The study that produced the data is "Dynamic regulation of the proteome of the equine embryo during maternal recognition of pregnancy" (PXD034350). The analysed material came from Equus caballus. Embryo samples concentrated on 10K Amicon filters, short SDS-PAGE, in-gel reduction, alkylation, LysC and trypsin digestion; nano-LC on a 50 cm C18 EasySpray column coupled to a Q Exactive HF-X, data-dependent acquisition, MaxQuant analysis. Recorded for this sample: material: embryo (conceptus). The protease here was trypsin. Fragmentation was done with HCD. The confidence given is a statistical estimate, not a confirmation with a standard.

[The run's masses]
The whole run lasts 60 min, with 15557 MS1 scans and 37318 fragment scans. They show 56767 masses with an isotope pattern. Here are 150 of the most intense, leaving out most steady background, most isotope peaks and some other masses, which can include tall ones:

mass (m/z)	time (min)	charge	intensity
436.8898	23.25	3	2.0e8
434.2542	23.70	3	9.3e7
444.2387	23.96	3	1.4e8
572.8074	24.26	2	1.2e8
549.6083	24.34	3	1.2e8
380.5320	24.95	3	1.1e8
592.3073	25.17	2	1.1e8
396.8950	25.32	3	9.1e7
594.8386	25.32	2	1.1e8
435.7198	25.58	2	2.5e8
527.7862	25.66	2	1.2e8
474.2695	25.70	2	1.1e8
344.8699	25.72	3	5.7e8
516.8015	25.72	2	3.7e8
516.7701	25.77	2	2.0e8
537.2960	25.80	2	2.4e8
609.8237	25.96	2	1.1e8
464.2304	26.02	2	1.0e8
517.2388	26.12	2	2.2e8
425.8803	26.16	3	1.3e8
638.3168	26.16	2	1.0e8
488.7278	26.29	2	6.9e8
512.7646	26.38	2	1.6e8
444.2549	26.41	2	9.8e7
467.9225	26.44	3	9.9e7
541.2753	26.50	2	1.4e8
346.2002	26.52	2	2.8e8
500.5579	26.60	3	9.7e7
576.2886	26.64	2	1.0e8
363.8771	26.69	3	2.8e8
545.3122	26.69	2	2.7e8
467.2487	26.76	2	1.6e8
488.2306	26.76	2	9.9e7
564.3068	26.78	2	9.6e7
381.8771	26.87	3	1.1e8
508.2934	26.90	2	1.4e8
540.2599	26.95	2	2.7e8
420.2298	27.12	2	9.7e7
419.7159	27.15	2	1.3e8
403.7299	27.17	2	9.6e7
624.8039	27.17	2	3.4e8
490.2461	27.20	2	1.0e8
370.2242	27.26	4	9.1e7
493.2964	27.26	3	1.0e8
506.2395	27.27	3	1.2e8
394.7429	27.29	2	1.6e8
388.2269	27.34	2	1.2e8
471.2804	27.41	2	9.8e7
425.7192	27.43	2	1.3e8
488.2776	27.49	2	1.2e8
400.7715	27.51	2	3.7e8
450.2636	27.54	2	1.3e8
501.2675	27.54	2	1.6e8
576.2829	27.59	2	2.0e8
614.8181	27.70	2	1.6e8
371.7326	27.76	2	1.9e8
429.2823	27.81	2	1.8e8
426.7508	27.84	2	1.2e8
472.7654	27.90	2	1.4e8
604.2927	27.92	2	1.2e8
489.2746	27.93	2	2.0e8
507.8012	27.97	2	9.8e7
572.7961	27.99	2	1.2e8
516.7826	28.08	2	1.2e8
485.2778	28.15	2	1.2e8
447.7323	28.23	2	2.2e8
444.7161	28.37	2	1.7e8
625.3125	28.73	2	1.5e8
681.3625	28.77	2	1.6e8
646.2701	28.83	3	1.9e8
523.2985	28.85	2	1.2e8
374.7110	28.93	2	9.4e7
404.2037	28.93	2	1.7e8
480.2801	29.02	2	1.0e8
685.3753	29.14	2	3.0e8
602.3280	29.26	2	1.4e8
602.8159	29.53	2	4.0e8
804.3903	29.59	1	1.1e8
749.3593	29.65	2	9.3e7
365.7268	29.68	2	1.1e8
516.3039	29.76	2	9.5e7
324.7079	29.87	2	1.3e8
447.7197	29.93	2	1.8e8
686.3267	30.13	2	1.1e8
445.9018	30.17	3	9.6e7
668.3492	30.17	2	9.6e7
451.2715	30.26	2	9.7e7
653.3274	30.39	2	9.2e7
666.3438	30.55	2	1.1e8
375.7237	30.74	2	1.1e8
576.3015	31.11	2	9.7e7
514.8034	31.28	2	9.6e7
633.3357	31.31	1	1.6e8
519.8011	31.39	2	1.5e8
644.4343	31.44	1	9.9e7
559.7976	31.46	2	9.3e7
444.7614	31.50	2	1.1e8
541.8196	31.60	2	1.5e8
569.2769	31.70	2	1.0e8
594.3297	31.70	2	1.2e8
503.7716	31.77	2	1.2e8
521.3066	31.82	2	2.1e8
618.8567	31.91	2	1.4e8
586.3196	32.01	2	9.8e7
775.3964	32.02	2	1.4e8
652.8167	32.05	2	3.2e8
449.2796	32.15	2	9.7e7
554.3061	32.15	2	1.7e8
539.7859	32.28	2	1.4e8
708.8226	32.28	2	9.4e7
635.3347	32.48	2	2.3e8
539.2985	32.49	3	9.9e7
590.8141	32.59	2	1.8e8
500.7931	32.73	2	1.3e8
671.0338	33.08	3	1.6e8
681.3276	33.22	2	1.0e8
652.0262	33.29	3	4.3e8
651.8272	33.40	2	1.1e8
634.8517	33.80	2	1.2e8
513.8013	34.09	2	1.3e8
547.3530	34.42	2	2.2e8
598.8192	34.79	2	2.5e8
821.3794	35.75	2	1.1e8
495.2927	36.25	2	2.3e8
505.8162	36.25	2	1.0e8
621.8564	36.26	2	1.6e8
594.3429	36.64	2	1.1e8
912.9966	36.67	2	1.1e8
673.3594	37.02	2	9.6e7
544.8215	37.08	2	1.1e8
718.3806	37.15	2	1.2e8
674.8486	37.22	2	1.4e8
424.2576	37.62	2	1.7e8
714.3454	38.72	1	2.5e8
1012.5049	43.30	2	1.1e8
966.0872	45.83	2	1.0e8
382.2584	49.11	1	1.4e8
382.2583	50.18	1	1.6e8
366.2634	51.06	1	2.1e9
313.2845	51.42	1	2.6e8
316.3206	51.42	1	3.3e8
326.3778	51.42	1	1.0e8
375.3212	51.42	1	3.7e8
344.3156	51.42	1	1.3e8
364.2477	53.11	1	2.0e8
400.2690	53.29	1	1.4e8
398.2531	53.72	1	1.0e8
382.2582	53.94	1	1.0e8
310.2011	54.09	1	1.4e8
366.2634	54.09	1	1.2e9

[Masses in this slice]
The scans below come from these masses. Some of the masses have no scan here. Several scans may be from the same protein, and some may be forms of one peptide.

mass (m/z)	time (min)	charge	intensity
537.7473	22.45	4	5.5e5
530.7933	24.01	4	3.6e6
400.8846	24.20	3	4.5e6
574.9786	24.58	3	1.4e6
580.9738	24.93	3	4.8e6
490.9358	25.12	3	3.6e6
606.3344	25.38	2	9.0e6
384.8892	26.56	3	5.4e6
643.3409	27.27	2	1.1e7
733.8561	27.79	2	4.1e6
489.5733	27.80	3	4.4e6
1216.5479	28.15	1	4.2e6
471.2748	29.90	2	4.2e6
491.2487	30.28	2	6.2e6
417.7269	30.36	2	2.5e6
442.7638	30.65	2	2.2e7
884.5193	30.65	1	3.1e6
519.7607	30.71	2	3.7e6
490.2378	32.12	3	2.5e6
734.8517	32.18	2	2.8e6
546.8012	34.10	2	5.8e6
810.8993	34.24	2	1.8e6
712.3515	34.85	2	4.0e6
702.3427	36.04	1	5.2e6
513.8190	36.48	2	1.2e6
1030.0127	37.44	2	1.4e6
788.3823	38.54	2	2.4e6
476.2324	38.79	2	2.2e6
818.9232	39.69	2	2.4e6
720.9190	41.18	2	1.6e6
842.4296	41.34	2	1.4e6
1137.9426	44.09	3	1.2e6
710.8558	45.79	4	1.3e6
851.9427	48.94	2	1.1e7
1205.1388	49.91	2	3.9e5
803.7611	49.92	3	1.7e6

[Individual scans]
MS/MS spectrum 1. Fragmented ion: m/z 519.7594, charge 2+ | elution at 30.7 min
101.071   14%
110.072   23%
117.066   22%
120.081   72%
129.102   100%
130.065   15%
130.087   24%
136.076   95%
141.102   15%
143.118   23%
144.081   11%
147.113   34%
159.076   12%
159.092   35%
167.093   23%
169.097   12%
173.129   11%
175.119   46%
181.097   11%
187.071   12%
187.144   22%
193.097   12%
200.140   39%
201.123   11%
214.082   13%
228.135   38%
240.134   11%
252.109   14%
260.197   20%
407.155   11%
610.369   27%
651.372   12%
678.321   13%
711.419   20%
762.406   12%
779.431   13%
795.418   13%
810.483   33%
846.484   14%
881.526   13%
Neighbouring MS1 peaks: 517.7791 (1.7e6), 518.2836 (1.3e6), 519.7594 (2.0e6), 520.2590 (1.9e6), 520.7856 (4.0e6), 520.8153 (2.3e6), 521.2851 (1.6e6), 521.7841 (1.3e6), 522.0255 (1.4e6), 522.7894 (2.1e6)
Peptide candidates:
  [+57.0215]-SDQDYILK - 45%
  SD[+57.0215]QDYILK - 30%
Same sequence; the site is what is uncertain.
Source protein: Proliferation-associated protein 2G4 (PA2G4, F7CMH2), if the peptide is right
Assignments under the best match: 101.071 [imm. Q], 117.066 [a1], 129.102 [y1-18], 130.087 [y1-17], 136.076 [imm. Y], 147.113 [y1], 260.197 [y2], 407.155 [int. QDY], 651.372 [y5], 762.406 [y6-17], 779.431 [y6]

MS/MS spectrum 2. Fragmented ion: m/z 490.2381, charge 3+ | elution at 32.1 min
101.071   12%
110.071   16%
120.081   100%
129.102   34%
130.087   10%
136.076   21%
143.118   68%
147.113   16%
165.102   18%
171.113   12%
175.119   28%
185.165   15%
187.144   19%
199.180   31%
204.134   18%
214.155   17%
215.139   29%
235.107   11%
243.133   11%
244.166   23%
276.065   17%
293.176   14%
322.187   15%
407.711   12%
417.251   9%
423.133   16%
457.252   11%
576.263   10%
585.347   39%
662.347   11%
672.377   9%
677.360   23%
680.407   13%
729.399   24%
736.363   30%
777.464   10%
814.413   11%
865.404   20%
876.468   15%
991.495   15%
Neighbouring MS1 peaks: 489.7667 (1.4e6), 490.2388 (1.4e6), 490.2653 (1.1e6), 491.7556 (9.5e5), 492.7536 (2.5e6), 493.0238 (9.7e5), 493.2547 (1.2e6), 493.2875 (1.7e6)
Peptide candidates:
  GLFC[+57.0215]DFGSPANRK - 99%
Source protein: CCN family member 2 (CCN2, F6X0K3)
Assignments: 120.081 [imm. F], 129.102 [y1-18], 130.087 [y1-17], 143.118 [a2], 147.113 [y1], 171.113 [b2], 276.065 [int. C[+57.0215]D], 293.176 [y5(2+)], 423.133 [int. FC[+57.0215]D], 576.263 [y10(2+)], 585.347 [y5], 672.377 [y6], 729.399 [y7], 876.468 [y8], 991.495 [y9]

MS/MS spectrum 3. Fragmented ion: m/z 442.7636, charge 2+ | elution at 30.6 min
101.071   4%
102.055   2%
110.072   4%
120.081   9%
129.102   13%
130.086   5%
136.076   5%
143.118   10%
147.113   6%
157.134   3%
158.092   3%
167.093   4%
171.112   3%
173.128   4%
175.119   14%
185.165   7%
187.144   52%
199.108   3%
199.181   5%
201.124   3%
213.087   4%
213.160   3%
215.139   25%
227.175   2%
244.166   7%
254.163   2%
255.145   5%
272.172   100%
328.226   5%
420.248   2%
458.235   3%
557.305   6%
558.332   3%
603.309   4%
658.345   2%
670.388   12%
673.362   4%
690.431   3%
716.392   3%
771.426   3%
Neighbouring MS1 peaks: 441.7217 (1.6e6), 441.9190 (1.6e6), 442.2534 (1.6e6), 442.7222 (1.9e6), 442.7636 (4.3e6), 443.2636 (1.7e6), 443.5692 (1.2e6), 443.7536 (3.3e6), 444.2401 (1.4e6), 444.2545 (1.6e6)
Peptide candidates:
  TLLVADPR - 98%
Source protein: Small ribosomal subunit protein uS9 (RPS16, A0A9L0RTX8)
Assignments: 143.118 [int. VA-28], 158.092 [y1-17], 171.112 [int. VA], 175.119 [y1], 185.165 [int. LV-28], 187.144 [a2], 199.181 [int. LL-28], 213.087 [int. DP], 213.160 [int. LV], 215.139 [b2], 227.175 [int. LL], 254.163 [y2-18], 255.145 [y2-17], 272.172 [y2], 328.226 [b3], 458.235 [y4], 557.305 [y5], 670.388 [y6]

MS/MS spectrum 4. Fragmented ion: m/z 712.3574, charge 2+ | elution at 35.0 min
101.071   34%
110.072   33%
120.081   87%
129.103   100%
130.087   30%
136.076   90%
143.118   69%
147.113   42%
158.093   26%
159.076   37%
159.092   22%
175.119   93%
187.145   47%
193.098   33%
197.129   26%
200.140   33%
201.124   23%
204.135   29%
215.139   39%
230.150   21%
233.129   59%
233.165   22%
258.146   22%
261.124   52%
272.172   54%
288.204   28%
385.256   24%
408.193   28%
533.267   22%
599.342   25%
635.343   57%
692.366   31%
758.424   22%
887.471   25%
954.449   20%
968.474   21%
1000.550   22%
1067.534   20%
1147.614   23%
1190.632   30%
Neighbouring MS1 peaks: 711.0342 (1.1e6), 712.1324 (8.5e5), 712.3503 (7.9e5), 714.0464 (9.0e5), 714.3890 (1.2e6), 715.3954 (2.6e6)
Peptide candidates:
  ITSGPFE[+57.0215]PDLYK - 35%
  ITSGPFEPD[+57.0215]LYK - 5%
Same sequence; the site is what is uncertain.
Source protein: Proliferation-associated protein 2G4 (PA2G4, F7CMH2), if the peptide is right
Assignments under the best match: 120.081 [imm. F], 129.103 [y1-18], 130.087 [y1-17], 136.076 [imm. Y], 147.113 [y1], 187.145 [a2], 197.129 [b2-18], 215.139 [b2], 533.267 [y8(2+)], 635.343 [y5], 968.474 [y7]

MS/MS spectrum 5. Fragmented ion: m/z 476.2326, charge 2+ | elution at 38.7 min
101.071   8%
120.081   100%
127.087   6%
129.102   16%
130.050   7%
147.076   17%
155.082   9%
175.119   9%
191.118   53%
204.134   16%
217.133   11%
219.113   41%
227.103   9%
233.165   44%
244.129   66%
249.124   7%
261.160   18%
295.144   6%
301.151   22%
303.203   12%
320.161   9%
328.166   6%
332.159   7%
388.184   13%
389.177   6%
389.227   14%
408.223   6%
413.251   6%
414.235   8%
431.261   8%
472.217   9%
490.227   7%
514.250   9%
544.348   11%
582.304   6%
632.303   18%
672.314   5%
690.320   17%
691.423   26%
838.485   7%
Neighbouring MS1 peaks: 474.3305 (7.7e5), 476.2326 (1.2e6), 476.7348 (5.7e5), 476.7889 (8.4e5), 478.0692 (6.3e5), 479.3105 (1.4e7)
Peptide candidates:
  AFTPFSGPQ - 99%
Source protein: Xaa-Pro dipeptidase (PEPD, F6Y2H3)
Assignments: 101.071 [imm. Q], 120.081 [imm. F], 127.087 [int. GP-28], 130.050 [y1-17], 147.076 [y1], 155.082 [int. GP], 191.118 [a2], 219.113 [b2], 227.103 [y2-17], 244.129 [y2], 249.124 [int. FT], 301.151 [y3], 320.161 [b3], 332.159 [int. PFS], 388.184 [y4], 632.303 [y6], 690.320 [b7-18]

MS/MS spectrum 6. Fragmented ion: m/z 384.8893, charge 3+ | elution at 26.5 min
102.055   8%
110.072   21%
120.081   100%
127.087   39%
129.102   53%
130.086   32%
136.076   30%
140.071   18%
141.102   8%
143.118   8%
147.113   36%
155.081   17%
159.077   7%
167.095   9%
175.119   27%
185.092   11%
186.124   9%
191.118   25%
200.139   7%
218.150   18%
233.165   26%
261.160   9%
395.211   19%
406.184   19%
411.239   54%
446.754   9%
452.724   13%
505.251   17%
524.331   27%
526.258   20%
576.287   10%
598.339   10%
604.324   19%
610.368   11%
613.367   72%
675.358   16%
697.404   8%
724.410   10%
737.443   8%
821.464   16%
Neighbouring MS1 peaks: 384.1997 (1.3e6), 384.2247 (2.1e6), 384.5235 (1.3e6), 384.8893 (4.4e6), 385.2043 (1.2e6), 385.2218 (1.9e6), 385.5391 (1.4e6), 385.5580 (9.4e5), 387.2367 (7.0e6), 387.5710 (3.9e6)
Peptide candidates:
  IFAPNH[+57.0215]VVAK - 70%
Source protein: 60S ribosomal protein L18a (RPL18A, A0A5F5PJG7), if the peptide is right
Assignments: 110.072 [imm. H], 120.081 [imm. F], 129.102 [y1-18], 130.086 [y1-17], 147.113 [y1], 200.139 [y2-18], 218.150 [y2], 233.165 [a2], 261.160 [b2], 406.184 [int. PNH[+57.0215]], 411.239 [y7(2+)], 446.754 [y8(2+)], 505.251 [int. PNH[+57.0215]V], 604.324 [int. PNH[+57.0215]VV], 610.368 [y5], 675.358 [int. PNH[+57.0215]VVA], 724.410 [y6], 821.464 [y7]

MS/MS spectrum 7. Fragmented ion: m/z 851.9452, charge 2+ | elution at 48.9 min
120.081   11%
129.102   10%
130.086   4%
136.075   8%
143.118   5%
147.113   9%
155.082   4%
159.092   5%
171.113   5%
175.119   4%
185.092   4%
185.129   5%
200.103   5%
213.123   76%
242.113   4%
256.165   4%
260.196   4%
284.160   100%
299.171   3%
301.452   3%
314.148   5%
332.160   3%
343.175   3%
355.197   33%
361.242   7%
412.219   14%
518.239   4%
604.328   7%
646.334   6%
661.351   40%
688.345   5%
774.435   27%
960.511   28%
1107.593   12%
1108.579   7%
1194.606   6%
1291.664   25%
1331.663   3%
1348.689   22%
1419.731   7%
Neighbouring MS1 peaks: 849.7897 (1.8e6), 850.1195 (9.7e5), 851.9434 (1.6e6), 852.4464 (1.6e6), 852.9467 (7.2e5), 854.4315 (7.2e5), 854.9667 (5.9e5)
Peptide candidates:
  [+42.0106]-AVAAGPSFWLGNETLK - 99%
Source protein: Xaa-Pro dipeptidase (PEPD, F6Y2H3)
Assignments: 120.081 [imm. F], 129.102 [y1-18], 130.086 [y1-17], 143.118 [int. VA-28], 147.113 [y1], 155.082 [int. GP], 159.092 [imm. W], 171.113 [int. VA], 185.092 [int. PS], 185.129 [a2], 200.103 [int. AAG], 213.123 [b2], 242.113 [int. GPS], 256.165 [a3], 260.196 [y2], 284.160 [b3], 299.171 [int. VAAG], 314.148 [int. PSF-18], 332.160 [int. PSF], 355.197 [b4], 361.242 [y3], 412.219 [b5], 518.239 [int. PSFW], 604.328 [y5], 646.334 [y11(2+)], 661.351 [y6], 688.345 [int. PSFWLG], 774.435 [y7], 960.511 [y8], 1107.593 [y9], 1194.606 [y10], 1291.664 [y11], 1331.663 [y12-17], 1348.689 [y12], 1419.731 [y13]

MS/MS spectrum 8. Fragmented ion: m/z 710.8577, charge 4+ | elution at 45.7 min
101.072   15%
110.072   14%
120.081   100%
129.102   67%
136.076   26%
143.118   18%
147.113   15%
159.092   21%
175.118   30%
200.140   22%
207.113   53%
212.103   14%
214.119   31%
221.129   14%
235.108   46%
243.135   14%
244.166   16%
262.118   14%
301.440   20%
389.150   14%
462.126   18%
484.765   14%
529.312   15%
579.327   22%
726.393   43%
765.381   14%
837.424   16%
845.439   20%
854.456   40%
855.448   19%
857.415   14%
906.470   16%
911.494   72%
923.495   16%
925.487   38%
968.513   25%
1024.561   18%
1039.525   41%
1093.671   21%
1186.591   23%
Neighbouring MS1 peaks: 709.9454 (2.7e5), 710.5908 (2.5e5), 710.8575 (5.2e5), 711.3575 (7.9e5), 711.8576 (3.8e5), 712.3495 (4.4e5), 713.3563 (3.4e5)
Peptide candidates: none found

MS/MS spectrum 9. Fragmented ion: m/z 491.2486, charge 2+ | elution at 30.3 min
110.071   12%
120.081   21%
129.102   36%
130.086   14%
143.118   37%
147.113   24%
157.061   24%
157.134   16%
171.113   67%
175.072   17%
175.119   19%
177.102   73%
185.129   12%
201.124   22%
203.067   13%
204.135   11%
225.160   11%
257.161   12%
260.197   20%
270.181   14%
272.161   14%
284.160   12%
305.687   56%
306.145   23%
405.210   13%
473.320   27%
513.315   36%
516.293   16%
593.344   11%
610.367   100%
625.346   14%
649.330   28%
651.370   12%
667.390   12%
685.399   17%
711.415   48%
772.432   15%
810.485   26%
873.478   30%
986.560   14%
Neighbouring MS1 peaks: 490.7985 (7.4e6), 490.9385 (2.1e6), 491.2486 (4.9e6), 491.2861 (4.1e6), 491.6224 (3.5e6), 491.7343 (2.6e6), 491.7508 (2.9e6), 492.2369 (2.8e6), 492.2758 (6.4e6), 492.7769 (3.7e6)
Peptide candidates:
  SDQDYILK - 90%
Source protein: Proliferation-associated protein 2G4 (PA2G4, F7CMH2)
Assignments: 129.102 [y1-18], 130.086 [y1-17], 147.113 [y1], 175.072 [a2], 203.067 [b2], 260.197 [y2], 651.370 [y5]

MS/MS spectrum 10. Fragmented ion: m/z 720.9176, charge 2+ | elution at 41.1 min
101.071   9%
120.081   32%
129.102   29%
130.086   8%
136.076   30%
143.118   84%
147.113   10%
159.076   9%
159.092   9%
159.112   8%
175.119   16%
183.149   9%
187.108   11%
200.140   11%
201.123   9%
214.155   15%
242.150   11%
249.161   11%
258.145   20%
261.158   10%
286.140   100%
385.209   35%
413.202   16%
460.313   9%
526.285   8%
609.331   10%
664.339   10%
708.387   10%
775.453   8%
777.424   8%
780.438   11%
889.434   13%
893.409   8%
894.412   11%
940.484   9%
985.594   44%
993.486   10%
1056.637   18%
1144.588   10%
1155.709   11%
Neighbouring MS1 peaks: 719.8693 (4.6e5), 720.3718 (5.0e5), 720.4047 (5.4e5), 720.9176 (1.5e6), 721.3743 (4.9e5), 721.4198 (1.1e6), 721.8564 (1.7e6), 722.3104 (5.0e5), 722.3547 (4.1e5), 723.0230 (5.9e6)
Peptide candidates:
  LD[+57.0215]VAPISDITVIK - 35%
  [+57.0215]-LDVAPISDITVIK - 35%
Same sequence; the site is what is uncertain.
Source protein: Electron transfer flavoprotein subunit alpha (ETFA, A0A5F5PT04), if the peptide is right
Assignments under the best match: 129.102 [y1-18], 130.086 [y1-17], 147.113 [y1], 258.145 [a2], 286.140 [b2], 385.209 [b3], 413.202 [int. PISD], 460.313 [y4], 526.285 [int. PISDI], 775.453 [y7], 985.594 [y9], 1056.637 [y10], 1155.709 [y11]

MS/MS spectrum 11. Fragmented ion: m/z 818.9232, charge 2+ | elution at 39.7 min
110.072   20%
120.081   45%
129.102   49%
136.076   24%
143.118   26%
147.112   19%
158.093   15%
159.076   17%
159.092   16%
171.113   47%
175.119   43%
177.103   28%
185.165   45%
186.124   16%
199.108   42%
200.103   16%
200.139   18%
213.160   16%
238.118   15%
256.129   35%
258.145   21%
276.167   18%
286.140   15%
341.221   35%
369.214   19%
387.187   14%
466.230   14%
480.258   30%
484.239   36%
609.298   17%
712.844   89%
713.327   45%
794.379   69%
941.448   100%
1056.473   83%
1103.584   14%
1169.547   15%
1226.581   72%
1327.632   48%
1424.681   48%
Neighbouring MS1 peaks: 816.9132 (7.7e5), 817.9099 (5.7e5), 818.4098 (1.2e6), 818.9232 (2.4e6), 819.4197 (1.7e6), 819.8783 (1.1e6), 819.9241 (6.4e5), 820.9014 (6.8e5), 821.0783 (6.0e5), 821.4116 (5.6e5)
Peptide candidates:
  LVPTGLDFGQEGFTR - 99%
Source protein: Nucleolar protein 1 (NOP2, F6S2Y2)
Assignments: 120.081 [imm. F], 143.118 [int. GL-28], 158.093 [y1-17], 159.076 [int. TG], 171.113 [int. GL], 175.119 [y1], 185.165 [a2], 199.108 [int. PT], 213.160 [b2], 238.118 [int. PTG-18], 256.129 [int. PTG], 276.167 [y2], 286.140 [int. GLD], 369.214 [int. PTGL], 387.187 [int. TGLD], 480.258 [y4], 484.239 [int. PTGLD], 609.298 [y5], 712.844 [y13(2+)], 794.379 [y7], 941.448 [y8], 1056.473 [y9], 1226.581 [y11], 1327.632 [y12], 1424.681 [y13]

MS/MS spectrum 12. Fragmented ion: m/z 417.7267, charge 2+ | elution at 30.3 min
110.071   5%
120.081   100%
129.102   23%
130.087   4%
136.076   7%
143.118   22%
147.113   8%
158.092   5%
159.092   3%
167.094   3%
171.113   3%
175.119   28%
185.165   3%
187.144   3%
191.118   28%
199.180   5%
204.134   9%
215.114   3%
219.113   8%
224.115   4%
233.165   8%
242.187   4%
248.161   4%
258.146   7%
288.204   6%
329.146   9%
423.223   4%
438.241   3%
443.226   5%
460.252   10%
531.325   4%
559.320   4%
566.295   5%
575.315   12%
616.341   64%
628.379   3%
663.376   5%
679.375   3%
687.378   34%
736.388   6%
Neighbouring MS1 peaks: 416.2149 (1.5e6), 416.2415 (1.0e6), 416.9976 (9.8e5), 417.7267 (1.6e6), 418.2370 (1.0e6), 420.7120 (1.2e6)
Peptide candidates:
  FAGVD[+57.0215]IR - 90%
Source protein: Small ribosomal subunit protein uS9 (RPS16, A0A9L0RTX8)
Assignments: 120.081 [imm. F], 158.092 [y1-17], 175.119 [y1], 191.118 [a2], 219.113 [b2], 288.204 [y2], 329.146 [int. GVD[+57.0215]], 443.226 [y3-17], 460.252 [y3], 559.320 [y4], 616.341 [y5], 687.378 [y6]

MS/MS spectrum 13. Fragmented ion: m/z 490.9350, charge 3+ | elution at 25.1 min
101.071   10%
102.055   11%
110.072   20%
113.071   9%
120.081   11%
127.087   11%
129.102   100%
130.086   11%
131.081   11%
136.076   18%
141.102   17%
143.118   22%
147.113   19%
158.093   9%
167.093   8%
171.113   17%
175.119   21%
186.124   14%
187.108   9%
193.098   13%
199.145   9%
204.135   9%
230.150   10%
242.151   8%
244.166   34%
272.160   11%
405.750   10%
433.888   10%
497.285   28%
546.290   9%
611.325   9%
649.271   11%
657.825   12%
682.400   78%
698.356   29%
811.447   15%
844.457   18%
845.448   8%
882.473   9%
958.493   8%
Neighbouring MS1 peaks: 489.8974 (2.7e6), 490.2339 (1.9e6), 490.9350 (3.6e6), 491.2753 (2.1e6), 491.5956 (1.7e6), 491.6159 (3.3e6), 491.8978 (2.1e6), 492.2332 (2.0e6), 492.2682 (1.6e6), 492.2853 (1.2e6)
Peptide candidates:
  [+57.0215]-TIIQNPTDQQKK - 35%
Source protein: Proliferation-associated protein 2G4 (PA2G4, F7CMH2), if the peptide is right
Assignments: 101.071 [imm. Q], 129.102 [y1-18], 130.086 [y1-17], 131.081 [a1], 147.113 [y1], 244.166 [a2], 272.160 [b2], 844.457 [y7], 958.493 [y8]

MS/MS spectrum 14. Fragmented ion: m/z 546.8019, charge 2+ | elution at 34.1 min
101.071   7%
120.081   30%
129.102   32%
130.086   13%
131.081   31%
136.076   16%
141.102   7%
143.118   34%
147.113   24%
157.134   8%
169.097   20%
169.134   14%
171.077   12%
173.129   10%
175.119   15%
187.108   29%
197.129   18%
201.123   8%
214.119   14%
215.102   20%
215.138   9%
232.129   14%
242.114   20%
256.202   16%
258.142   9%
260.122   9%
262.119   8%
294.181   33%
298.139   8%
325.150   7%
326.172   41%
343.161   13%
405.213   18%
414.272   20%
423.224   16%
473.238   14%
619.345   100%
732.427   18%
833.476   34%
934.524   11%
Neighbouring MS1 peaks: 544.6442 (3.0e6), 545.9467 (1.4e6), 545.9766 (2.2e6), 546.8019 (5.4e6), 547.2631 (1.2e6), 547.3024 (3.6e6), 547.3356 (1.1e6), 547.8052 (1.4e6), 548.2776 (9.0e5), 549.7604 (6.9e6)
Peptide candidates:
  [+57.0215]-TTTLPVEFK - 90%
Source protein: CCN family member 2 (CCN2, F6X0K3)
Assignments: 120.081 [imm. F], 129.102 [y1-18], 130.086 [y1-17], 131.081 [a1], 147.113 [y1], 169.134 [int. PV-28], 197.129 [int. PV], 215.138 [int. TL], 232.129 [a2], 242.114 [b2-18], 260.122 [b2], 294.181 [y2], 326.172 [int. PVE], 343.161 [b3-18], 405.213 [y3-18], 423.224 [y3], 473.238 [int. PVEF], 619.345 [y5], 732.427 [y6], 833.476 [y7], 934.524 [y8]

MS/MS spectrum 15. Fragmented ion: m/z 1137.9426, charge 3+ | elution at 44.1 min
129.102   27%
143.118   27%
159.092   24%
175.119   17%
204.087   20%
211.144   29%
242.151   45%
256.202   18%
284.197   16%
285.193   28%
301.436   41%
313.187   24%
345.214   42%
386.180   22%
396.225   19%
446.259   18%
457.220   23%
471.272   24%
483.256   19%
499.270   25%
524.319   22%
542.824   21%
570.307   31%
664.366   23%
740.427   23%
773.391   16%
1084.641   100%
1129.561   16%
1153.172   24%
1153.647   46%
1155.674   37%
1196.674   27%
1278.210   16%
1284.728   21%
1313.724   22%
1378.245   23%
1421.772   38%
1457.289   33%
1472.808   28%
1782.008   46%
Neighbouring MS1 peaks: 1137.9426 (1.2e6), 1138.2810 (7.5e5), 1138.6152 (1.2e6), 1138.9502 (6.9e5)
Peptide candidates:
  LAGAWASEAYSPQGLKPLVSTEAPPIIFATPTK - 99%
Source protein: Cytochrome c oxidase subunit 7A2-like, mitochondrial (K9K1Y7)
Assignments: 129.102 [y1-18], 159.092 [imm. W], 211.144 [int. PL], 242.151 [b3], 285.193 [a4], 313.187 [b4], 345.214 [y3], 386.180 [int. AGAW], 396.225 [int. PQGL], 446.259 [y4], 471.272 [a5], 499.270 [b5], 524.319 [int. PQGLK], 542.824 [y10(2+)], 570.307 [b6], 664.366 [y6], 1084.641 [y10], 1153.172 [y22(2+)], 1155.674 [y11], 1196.674 [y23(2+)], 1278.210 [y24(2+)], 1284.728 [y12], 1313.724 [y25(2+)], 1378.245 [y26(2+)], 1421.772 [y27(2+)], 1457.289 [y28(2+)], 1472.808 [y14], 1782.008 [y17]

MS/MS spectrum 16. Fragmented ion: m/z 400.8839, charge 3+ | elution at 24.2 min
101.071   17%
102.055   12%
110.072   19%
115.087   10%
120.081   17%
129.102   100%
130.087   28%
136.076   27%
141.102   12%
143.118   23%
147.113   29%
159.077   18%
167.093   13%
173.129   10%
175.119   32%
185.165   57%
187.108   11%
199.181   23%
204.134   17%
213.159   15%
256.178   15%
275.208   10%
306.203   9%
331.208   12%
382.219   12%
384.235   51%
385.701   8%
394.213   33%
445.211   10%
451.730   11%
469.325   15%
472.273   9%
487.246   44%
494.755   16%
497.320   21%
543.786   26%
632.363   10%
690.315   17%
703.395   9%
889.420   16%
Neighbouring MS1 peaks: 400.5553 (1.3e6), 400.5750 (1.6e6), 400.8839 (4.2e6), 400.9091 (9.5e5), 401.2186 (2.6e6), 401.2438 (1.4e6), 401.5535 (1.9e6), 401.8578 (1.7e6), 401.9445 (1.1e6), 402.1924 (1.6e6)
Peptide candidates:
  VLVAQH[+57.0215]DAYK - 25%
  VLVAQHD[+57.0215]AYK - 15%
Same sequence; the site is what is uncertain.
Source protein: Electron transfer flavoprotein subunit alpha (ETFA, A0A5F5PT04), if the peptide is right
Assignments under the best match: 101.071 [imm. Q], 110.072 [imm. H], 129.102 [y1-18], 130.087 [y1-17], 136.076 [imm. Y], 147.113 [y1], 185.165 [a2], 213.159 [b2], 445.211 [y7(2+)], 494.755 [y8(2+)], 690.315 [y5], 889.420 [y7]

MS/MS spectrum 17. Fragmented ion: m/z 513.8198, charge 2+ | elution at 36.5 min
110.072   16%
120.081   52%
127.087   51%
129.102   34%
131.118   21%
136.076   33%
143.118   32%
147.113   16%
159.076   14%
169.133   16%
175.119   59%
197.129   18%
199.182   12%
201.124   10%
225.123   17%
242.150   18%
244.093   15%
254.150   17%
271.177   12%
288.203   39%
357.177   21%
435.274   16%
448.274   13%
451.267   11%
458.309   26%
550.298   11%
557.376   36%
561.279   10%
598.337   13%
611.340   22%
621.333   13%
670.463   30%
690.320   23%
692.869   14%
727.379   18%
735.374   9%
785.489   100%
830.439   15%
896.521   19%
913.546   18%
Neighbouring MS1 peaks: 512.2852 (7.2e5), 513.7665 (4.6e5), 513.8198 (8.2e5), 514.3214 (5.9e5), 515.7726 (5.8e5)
Peptide candidates:
  IQDIVAVLR - 99%
Source protein: Nucleolar protein 1 (NOP2, F6S2Y2)
Assignments: 175.119 [y1], 225.123 [b2-17], 242.150 [b2], 244.093 [int. QD], 271.177 [y2-17], 288.203 [y2], 357.177 [b3], 448.274 [y8-18(2+)], 458.309 [y4], 557.376 [y5], 670.463 [y6], 785.489 [y7], 896.521 [y8-17], 913.546 [y8]

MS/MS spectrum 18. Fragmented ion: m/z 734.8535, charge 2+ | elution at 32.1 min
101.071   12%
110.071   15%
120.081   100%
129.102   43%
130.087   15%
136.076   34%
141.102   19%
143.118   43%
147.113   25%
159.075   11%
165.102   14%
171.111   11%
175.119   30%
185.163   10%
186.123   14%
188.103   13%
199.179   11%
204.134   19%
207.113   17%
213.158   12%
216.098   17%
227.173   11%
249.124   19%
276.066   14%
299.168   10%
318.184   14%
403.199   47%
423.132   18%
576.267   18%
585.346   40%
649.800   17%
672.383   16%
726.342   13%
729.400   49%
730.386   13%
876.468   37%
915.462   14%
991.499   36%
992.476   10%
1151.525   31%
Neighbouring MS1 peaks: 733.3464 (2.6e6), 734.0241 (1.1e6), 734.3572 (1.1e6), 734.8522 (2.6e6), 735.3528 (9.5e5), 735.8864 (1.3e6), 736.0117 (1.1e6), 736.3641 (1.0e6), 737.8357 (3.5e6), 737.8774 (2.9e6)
The same neutral mass as scan 2, in a different charge state and at about the same time. Shared peaks include scan 2's b2, y1, y5, y6, y7, y8, y9 and y10(2+).
Peptide candidates:
  GLFC[+57.0215]DFGSPANRK - 99%
Source protein: CCN family member 2 (CCN2, F6X0K3)
Assignments: 120.081 [imm. F], 129.102 [y1-18], 130.087 [y1-17], 143.118 [a2], 147.113 [y1], 171.111 [b2], 276.066 [int. C[+57.0215]D], 318.184 [b3], 423.132 [int. FC[+57.0215]D], 576.267 [y10(2+)], 585.346 [y5], 649.800 [y11(2+)], 672.383 [y6], 726.342 [parent-17(2+)], 729.400 [y7], 876.468 [y8], 991.499 [y9], 1151.525 [y10]

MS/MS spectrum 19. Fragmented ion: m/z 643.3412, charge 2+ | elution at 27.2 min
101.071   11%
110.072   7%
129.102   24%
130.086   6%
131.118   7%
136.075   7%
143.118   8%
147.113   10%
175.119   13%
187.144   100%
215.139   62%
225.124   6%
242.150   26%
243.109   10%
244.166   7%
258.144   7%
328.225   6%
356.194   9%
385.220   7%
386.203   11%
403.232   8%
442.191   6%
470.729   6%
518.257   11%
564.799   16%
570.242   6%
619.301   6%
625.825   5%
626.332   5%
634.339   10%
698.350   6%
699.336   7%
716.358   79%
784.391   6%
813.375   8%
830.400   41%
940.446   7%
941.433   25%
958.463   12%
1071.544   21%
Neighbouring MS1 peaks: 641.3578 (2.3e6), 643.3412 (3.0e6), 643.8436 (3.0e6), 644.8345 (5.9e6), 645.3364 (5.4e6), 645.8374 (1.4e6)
Peptide candidates:
  TIIQNPTDQQK - 99%
Source protein: Proliferation-associated protein 2G4 (PA2G4, F7CMH2)
Assignments: 101.071 [imm. Q], 129.102 [y1-18], 130.086 [y1-17], 147.113 [y1], 187.144 [a2], 215.139 [b2], 242.150 [int. IQ], 243.109 [int. QN], 258.144 [y2-17], 328.225 [b3], 356.194 [int. IQN], 385.220 [y3-18], 386.203 [y3-17], 403.232 [y3], 442.191 [int. PTDQ], 470.729 [y8-18(2+)], 518.257 [y4], 619.301 [y5], 634.339 [parent-18(2+)], 698.350 [y6-18], 699.336 [y6-17], 716.358 [y6], 813.375 [y7-17], 830.400 [y7], 940.446 [y8-18], 941.433 [y8-17], 958.463 [y8], 1071.544 [y9]

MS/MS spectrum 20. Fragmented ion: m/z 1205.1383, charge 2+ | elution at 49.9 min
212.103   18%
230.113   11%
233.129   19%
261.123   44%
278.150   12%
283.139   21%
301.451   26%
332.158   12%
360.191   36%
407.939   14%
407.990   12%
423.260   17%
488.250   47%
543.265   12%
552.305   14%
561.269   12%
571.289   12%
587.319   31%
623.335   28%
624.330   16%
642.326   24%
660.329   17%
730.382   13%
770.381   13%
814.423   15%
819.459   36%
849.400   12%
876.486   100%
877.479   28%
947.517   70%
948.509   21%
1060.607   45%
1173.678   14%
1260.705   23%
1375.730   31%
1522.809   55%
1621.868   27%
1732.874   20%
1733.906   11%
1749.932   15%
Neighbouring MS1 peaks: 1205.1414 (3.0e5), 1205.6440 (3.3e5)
Peptide candidates:
  AGTAPYVQVFDSLLAGPVAEYLK - 99%
Source protein: Adenylyl cyclase-associated protein (A0A9L0R5P4)
Assignments: 212.103 [b3-18], 230.113 [b3], 233.129 [int. PY-28], 261.123 [int. PY], 283.139 [b4-18], 332.158 [int. APY], 360.191 [int. PYV], 423.260 [y3], 488.250 [int. PYVQ], 543.265 [b6-18], 552.305 [y4], 561.269 [b6], 587.319 [int. PYVQV], 623.335 [y5], 642.326 [b7-18], 660.329 [b7], 770.381 [b8-18], 819.459 [y7], 876.486 [y8], 947.517 [y9], 1060.607 [y10], 1173.678 [y11], 1260.705 [y12], 1375.730 [y13], 1522.809 [y14], 1621.868 [y15], 1749.932 [y16]

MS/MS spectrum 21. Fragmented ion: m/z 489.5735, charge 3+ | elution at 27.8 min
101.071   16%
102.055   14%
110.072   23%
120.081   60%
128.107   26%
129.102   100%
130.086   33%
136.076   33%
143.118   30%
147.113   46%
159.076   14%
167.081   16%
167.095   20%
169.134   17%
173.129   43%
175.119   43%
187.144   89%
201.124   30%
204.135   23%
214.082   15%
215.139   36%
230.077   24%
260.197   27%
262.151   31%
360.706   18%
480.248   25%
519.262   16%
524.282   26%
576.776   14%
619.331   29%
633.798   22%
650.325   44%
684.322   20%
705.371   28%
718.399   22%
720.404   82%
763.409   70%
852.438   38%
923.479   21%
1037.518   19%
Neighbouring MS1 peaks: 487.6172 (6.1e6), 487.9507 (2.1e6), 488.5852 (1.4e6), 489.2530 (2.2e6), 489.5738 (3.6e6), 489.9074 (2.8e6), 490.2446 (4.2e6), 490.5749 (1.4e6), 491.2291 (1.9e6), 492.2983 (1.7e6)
Peptide candidates:
  VTNDNAFC[+57.0215]RLEK - 99%
Source protein: CCN family member 2 (CCN2, F6X0K3)
Assignments: 102.055 [imm. E], 120.081 [imm. F], 129.102 [y1-18], 130.086 [y1-17], 147.113 [y1], 173.129 [a2], 201.124 [b2], 519.262 [y8(2+)], 576.776 [y9(2+)], 633.798 [y10(2+)], 684.322 [y11(2+)], 705.371 [y5], 852.438 [y6], 923.479 [y7], 1037.518 [y8]

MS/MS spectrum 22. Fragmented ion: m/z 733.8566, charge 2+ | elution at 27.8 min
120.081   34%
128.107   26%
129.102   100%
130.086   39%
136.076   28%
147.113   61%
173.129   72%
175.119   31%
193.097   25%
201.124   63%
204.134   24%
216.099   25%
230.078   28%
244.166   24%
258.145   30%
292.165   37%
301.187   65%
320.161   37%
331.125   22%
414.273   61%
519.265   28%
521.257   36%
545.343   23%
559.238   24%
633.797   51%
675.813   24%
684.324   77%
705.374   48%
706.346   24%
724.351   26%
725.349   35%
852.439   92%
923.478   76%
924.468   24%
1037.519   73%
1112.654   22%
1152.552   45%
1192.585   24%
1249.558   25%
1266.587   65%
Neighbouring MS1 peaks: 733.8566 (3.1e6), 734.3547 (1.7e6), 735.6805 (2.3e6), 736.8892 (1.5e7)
The same neutral mass as scan 21, in a different charge state and at about the same time. Recurring here: scan 21's y1, y5, y6, y7, y8, y8(2+), y10(2+) and y11(2+).
Peptide candidates:
  VTNDNAFC[+57.0215]RLEK - 99%
Source protein: CCN family member 2 (CCN2, F6X0K3)
Assignments: 120.081 [imm. F], 129.102 [y1-18], 130.086 [y1-17], 147.113 [y1], 173.129 [a2], 201.124 [b2], 216.099 [int. TN], 230.078 [int. ND], 258.145 [y2-18], 331.125 [int. TND], 519.265 [y8(2+)], 545.343 [y4], 633.797 [y10(2+)], 675.813 [y11-17(2+)], 684.324 [y11(2+)], 705.374 [y5], 725.349 [parent-17(2+)], 852.439 [y6], 923.478 [y7], 1037.519 [y8], 1152.552 [y9], 1249.558 [y10-17], 1266.587 [y10]

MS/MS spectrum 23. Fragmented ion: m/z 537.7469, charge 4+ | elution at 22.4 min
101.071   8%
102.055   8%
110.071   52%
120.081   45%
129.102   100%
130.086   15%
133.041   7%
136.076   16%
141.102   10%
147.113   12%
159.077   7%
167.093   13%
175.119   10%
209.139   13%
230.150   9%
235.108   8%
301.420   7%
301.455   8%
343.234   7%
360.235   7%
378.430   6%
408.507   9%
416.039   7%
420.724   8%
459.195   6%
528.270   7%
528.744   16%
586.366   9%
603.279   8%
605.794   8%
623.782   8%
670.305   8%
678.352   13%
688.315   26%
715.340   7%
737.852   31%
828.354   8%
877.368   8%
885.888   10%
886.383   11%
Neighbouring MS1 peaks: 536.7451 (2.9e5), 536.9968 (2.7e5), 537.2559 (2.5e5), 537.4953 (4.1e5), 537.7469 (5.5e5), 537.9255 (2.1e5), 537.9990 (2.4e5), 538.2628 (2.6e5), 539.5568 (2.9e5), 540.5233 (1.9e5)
Peptide candidates:
  TKFDSDDEHDENGASRPVK isolated at M+1 - 75%
  TKFDSDDEHDEN[+0.9840]GASRPVK - 15%
Deamidation and a 13C precursor both add about 1 Da.
Source protein: La ribonucleoprotein (SSB, A0A9L0S4G1)
Assignments under the best match: 102.055 [imm. E], 110.071 [imm. H], 120.081 [imm. F], 129.102 [y1-18], 130.086 [y1-17], 147.113 [y1], 230.150 [b2], 343.234 [y3], 586.366 [y5], 877.368 [y16-17(2+)], 885.888 [y16(2+)], 886.383 [y16(2+) isotope]

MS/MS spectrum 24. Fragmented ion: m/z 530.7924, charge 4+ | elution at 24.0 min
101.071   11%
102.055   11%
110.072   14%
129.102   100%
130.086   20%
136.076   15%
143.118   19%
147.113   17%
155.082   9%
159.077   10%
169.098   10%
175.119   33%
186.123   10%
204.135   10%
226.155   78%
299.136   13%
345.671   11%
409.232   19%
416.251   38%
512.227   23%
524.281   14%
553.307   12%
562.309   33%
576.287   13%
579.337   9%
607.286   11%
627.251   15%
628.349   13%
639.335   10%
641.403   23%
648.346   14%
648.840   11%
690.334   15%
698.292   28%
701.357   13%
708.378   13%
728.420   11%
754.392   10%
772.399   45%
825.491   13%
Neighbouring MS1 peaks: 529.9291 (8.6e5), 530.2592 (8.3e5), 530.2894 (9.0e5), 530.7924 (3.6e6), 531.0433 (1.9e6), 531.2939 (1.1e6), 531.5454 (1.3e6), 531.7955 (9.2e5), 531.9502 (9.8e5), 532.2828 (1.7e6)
Peptide candidates:
  SGPKPFSAPKPGGSPSPKPATK - 90%
Source protein: Adenylyl cyclase-associated protein (A0A9L0R5P4)
Assignments: 129.102 [y1-18], 130.086 [y1-17], 147.113 [y1], 299.136 [int. PGGS], 416.251 [y4], 524.281 [int. PKPGGS], 553.307 [y12-18(2+)], 562.309 [y12(2+)], 628.349 [int. PKPFSA], 639.335 [b14-18(2+)], 641.403 [y6], 648.346 [b14(2+)], 701.357 [b7], 728.420 [y7], 754.392 [b8-18], 772.399 [b8], 825.491 [y8]

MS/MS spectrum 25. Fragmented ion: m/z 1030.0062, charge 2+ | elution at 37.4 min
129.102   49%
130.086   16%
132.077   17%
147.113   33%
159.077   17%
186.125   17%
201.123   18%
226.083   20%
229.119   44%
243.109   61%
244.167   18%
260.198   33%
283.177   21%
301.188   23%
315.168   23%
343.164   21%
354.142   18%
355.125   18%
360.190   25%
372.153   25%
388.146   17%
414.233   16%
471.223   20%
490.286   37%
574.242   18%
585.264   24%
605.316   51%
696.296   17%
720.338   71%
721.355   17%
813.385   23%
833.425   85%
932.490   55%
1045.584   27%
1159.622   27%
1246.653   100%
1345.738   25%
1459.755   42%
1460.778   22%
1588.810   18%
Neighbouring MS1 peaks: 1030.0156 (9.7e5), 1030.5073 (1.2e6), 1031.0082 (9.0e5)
Peptide candidates:
  VENQENVSNLVIDDTELK - 90%
Source protein: Adenylyl cyclase-associated protein (A0A9L0R5P4)
Assignments: 129.102 [y1-18], 130.086 [y1-17], 147.113 [y1], 201.123 [a2], 229.119 [b2], 243.109 [int. NQ], 260.198 [y2], 315.168 [a3], 343.164 [b3], 354.142 [int. ENQ-18], 372.153 [int. ENQ], 414.233 [int. VSNL], 471.223 [b4], 490.286 [y4], 605.316 [y5], 696.296 [b6-18], 720.338 [y6], 813.385 [b7], 833.425 [y7], 932.490 [y8], 1045.584 [y9], 1159.622 [y10], 1246.653 [y11], 1345.738 [y12], 1459.755 [y13], 1588.810 [y14]

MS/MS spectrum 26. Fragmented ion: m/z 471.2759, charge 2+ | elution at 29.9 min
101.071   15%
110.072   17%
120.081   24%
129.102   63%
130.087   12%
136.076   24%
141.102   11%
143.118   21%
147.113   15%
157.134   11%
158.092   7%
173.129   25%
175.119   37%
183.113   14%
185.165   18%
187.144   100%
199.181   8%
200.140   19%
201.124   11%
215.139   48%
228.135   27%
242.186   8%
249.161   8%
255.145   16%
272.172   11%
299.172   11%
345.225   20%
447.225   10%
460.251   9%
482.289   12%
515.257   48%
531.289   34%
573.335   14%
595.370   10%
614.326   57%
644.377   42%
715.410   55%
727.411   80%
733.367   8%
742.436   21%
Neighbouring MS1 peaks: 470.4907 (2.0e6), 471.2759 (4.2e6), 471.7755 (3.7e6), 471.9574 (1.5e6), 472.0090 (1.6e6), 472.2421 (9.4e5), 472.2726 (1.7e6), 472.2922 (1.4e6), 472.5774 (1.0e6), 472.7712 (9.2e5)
Against scan 3, the neutral mass is about 57.02 Da heavier. Shared peaks include that scan's b2, y1 and y2. Moved by the same mass: scan 3's y4 to 515.257, y5 to 614.326, y6 to 727.411.
Peptide candidates:
  TLLVAD[+57.0215]PR - 75%
Source protein: Small ribosomal subunit protein uS9 (RPS16, A0A9L0RTX8), if the peptide is right
Assignments: 158.092 [y1-17], 175.119 [y1], 187.144 [a2], 215.139 [b2], 255.145 [y2-17], 272.172 [y2], 515.257 [y4], 614.326 [y5], 727.411 [y6]

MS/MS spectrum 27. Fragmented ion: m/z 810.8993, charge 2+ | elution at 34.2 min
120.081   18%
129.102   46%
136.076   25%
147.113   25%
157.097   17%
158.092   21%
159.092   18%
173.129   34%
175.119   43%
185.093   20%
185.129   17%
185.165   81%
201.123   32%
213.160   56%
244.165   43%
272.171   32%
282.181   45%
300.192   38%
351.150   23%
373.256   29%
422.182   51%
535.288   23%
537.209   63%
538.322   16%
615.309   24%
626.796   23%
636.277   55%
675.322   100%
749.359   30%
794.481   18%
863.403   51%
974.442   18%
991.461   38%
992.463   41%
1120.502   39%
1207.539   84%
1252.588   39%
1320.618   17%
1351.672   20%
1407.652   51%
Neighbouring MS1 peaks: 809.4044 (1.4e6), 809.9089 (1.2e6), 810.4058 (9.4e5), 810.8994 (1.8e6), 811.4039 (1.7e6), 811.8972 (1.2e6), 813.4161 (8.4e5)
Peptide candidates:
  ALSPPYDVENPYGAK - 90%
Source protein: Netrin-4 (NTN4, A0A9L0S6V9)
Assignments: 129.102 [y1-18], 136.076 [imm. Y], 147.113 [y1], 185.129 [b2], 201.123 [y2-17], 244.165 [a3], 535.288 [y5], 626.796 [y11(2+)], 675.322 [y12(2+)], 992.463 [y9], 1252.588 [y11]
Likely interfering peptide: LVSLSEQNLVDC[+57.0215]SR, 2+, precursor 810.41. Ions: 175.119 [y1], 213.160 [b2], 300.192 [b3], 422.182 [y3], 537.209 [y4], 636.277 [y5], 749.359 [y6], 863.403 [y7], 991.461 [y8], 1120.502 [y9], 1207.539 [y10], 1320.618 [y11], 1407.652 [y12]

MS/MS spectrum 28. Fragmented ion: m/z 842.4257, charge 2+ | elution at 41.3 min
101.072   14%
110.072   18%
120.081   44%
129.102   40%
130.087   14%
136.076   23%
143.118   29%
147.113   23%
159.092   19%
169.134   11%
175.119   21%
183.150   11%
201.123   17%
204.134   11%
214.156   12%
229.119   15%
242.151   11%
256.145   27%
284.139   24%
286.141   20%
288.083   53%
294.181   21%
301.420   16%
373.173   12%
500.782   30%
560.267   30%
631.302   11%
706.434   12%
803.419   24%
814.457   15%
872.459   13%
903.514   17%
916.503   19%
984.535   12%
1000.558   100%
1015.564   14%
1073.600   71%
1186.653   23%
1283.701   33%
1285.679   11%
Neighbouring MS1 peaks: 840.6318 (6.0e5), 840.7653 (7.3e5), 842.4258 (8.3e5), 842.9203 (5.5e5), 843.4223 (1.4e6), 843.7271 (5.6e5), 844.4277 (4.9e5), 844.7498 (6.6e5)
Peptide candidates:
  N[+0.9840]GDLPWPPLRNEFK - 95%
Source protein: Dihydrofolate reductase (DHFR, F6PUB9)
Assignments: 120.081 [imm. F], 129.102 [y1-18], 130.087 [y1-17], 147.113 [y1], 159.092 [imm. W], 286.141 [int. GDL], 288.083 [b3], 294.181 [y2], 500.782 [y8(2+)], 903.514 [y7], 1000.558 [y8], 1186.653 [y9], 1283.701 [y10]

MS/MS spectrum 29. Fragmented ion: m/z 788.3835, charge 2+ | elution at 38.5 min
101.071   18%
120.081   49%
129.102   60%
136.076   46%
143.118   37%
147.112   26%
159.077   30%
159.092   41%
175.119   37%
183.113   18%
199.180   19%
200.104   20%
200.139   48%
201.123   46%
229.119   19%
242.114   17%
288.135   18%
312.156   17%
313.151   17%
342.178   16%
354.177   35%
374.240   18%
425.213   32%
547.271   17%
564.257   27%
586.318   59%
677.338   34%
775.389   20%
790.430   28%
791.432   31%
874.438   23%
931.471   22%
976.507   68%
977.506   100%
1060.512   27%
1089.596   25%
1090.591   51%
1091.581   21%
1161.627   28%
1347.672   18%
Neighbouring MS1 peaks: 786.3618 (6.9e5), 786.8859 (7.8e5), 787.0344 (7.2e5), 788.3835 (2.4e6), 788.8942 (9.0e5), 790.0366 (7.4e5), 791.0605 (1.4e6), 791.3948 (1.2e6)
Peptide candidates:
  EVTWE[+57.0215]VLDGDVEK - 30%
Source protein: La ribonucleoprotein (SSB, A0A9L0S4G1), if the peptide is right
Assignments: 129.102 [y1-18], 147.112 [y1], 159.092 [imm. W], 201.123 [a2], 229.119 [b2], 312.156 [b3-18], 547.271 [y5], 775.389 [y7], 874.438 [y8], 1060.512 [y9]

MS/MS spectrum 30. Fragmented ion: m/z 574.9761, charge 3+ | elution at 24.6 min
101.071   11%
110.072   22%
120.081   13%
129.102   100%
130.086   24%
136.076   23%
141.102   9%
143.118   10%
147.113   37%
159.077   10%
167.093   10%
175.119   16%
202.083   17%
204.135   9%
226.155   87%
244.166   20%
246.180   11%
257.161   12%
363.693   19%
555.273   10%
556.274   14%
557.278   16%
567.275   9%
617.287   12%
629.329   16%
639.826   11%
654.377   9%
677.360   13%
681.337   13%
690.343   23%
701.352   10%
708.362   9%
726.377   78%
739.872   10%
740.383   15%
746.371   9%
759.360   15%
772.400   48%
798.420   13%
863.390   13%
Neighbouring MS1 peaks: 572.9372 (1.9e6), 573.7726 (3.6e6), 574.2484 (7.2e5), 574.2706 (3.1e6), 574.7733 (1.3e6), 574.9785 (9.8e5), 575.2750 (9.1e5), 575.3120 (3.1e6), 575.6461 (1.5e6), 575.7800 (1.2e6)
Relative to scan 24, the neutral mass is about 397.23 Da lighter. The peaks in common include scan 24's b8 and y1. Shifted by that mass, divided by the ion's charge: that scan's y6 to 244.166 (y2 here), y12(2+) to 363.693 (y8(2+) here).
Peptide candidates:
  SGPKPFSAPKPGGSPSPK - 90%
Source protein: Adenylyl cyclase-associated protein (A0A9L0R5P4)
Assignments: 120.081 [imm. F], 129.102 [y1-18], 130.086 [y1-17], 147.113 [y1], 202.083 [int. GGS], 226.155 [y2-18], 244.166 [y2], 363.693 [y8(2+)], 555.273 [y6-17], 629.329 [y7], 639.826 [b14-17(2+)], 677.360 [y14(2+)], 708.362 [y8-18], 726.377 [y8], 740.383 [b16(2+)], 772.400 [b8]

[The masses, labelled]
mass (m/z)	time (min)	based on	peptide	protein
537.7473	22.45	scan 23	TKFDSDDEHDENGASRPVK isolated at M+1 (uncertain)	SSB
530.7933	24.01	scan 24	SGPKPFSAPKPGGSPSPKPATK	Adenylyl cyclase-associated protein (A0A9L0R5P4)
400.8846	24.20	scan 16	VLVAQH[+57.0215]DAYK (only a guess)	ETFA, if the peptide is right
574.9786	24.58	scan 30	SGPKPFSAPKPGGSPSPK	Adenylyl cyclase-associated protein (A0A9L0R5P4)
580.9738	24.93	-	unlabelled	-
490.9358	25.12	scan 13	[+57.0215]-TIIQNPTDQQKK (only a guess)	PA2G4, if the peptide is right
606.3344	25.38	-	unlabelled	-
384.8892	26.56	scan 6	IFAPNH[+57.0215]VVAK (uncertain)	RPL18A, if the peptide is right
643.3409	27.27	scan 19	TIIQNPTDQQK	PA2G4
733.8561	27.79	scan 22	VTNDNAFC[+57.0215]RLEK	CCN2
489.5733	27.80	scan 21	VTNDNAFC[+57.0215]RLEK	CCN2
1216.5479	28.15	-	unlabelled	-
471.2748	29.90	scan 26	TLLVAD[+57.0215]PR (uncertain)	RPS16, if the peptide is right
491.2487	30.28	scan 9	SDQDYILK	PA2G4
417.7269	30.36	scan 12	FAGVD[+57.0215]IR	RPS16
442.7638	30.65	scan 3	TLLVADPR	RPS16
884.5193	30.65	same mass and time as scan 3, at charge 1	TLLVADPR	RPS16
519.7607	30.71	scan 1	[+57.0215]-SDQDYILK (only a guess)	PA2G4, if the peptide is right
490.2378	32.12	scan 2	GLFC[+57.0215]DFGSPANRK	CCN2
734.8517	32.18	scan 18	GLFC[+57.0215]DFGSPANRK	CCN2
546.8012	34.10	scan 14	[+57.0215]-TTTLPVEFK	CCN2
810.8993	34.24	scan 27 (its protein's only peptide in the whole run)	ALSPPYDVENPYGAK	NTN4 (rests on one peptide)
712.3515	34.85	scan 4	ITSGPFE[+57.0215]PDLYK (only a guess)	PA2G4, if the peptide is right
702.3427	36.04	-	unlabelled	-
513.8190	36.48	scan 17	IQDIVAVLR	NOP2
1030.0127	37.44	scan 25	VENQENVSNLVIDDTELK	Adenylyl cyclase-associated protein (A0A9L0R5P4)
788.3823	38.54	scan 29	EVTWE[+57.0215]VLDGDVEK (only a guess)	SSB, if the peptide is right
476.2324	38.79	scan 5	AFTPFSGPQ	PEPD
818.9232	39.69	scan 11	LVPTGLDFGQEGFTR	NOP2
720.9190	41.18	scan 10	LD[+57.0215]VAPISDITVIK (only a guess)	ETFA, if the peptide is right
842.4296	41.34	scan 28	N[+0.9840]GDLPWPPLRNEFK	DHFR
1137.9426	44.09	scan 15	LAGAWASEAYSPQGLKPLVSTEAPPIIFATPTK	Cytochrome c oxidase subunit 7A2-like, mitochondrial (K9K1Y7)
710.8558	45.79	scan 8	unlabelled	-
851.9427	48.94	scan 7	[+42.0106]-AVAAGPSFWLGNETLK	PEPD
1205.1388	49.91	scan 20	AGTAPYVQVFDSLLAGPVAEYLK	Adenylyl cyclase-associated protein (A0A9L0R5P4)
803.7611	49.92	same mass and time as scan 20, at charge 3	AGTAPYVQVFDSLLAGPVAEYLK	Adenylyl cyclase-associated protein (A0A9L0R5P4)

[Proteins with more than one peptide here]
- Scans 2, 14, 18, 21 and 22: 3 peptides of CCN family member 2 (CCN2, F6X0K3). These scans cover residues 205-217, 347-358 and 423-431 of its 474 residues.
- Scans 3 and 12: 2 peptides of Small ribosomal subunit protein uS9 (RPS16, A0A9L0RTX8). These scans cover residues 63-69 and 118-125 of its 146 residues. Scan 26 may belong here too.
- Scans 5 and 7: 2 peptides of Xaa-Pro dipeptidase (PEPD, F6Y2H3). These scans cover residues 2-17 and 462-470 of its 470 residues.
- Scans 9 and 19: 2 peptides of Proliferation-associated protein 2G4 (PA2G4, F7CMH2). These scans cover residues 94-101 and 200-210 of its 394 residues. Scans 1, 4 and 13 may belong here too.
- Scans 11 and 17: 2 peptides of Nucleolar protein 1 (NOP2, F6S2Y2). These scans cover residues 244-252 and 540-554 of its 814 residues.
- Scans 20, 24, 25 and 30: 4 peptides of Adenylyl cyclase-associated protein (A0A9L0R5P4). These scans cover residues 55-77, 312-333 and 348-365 of its 492 residues.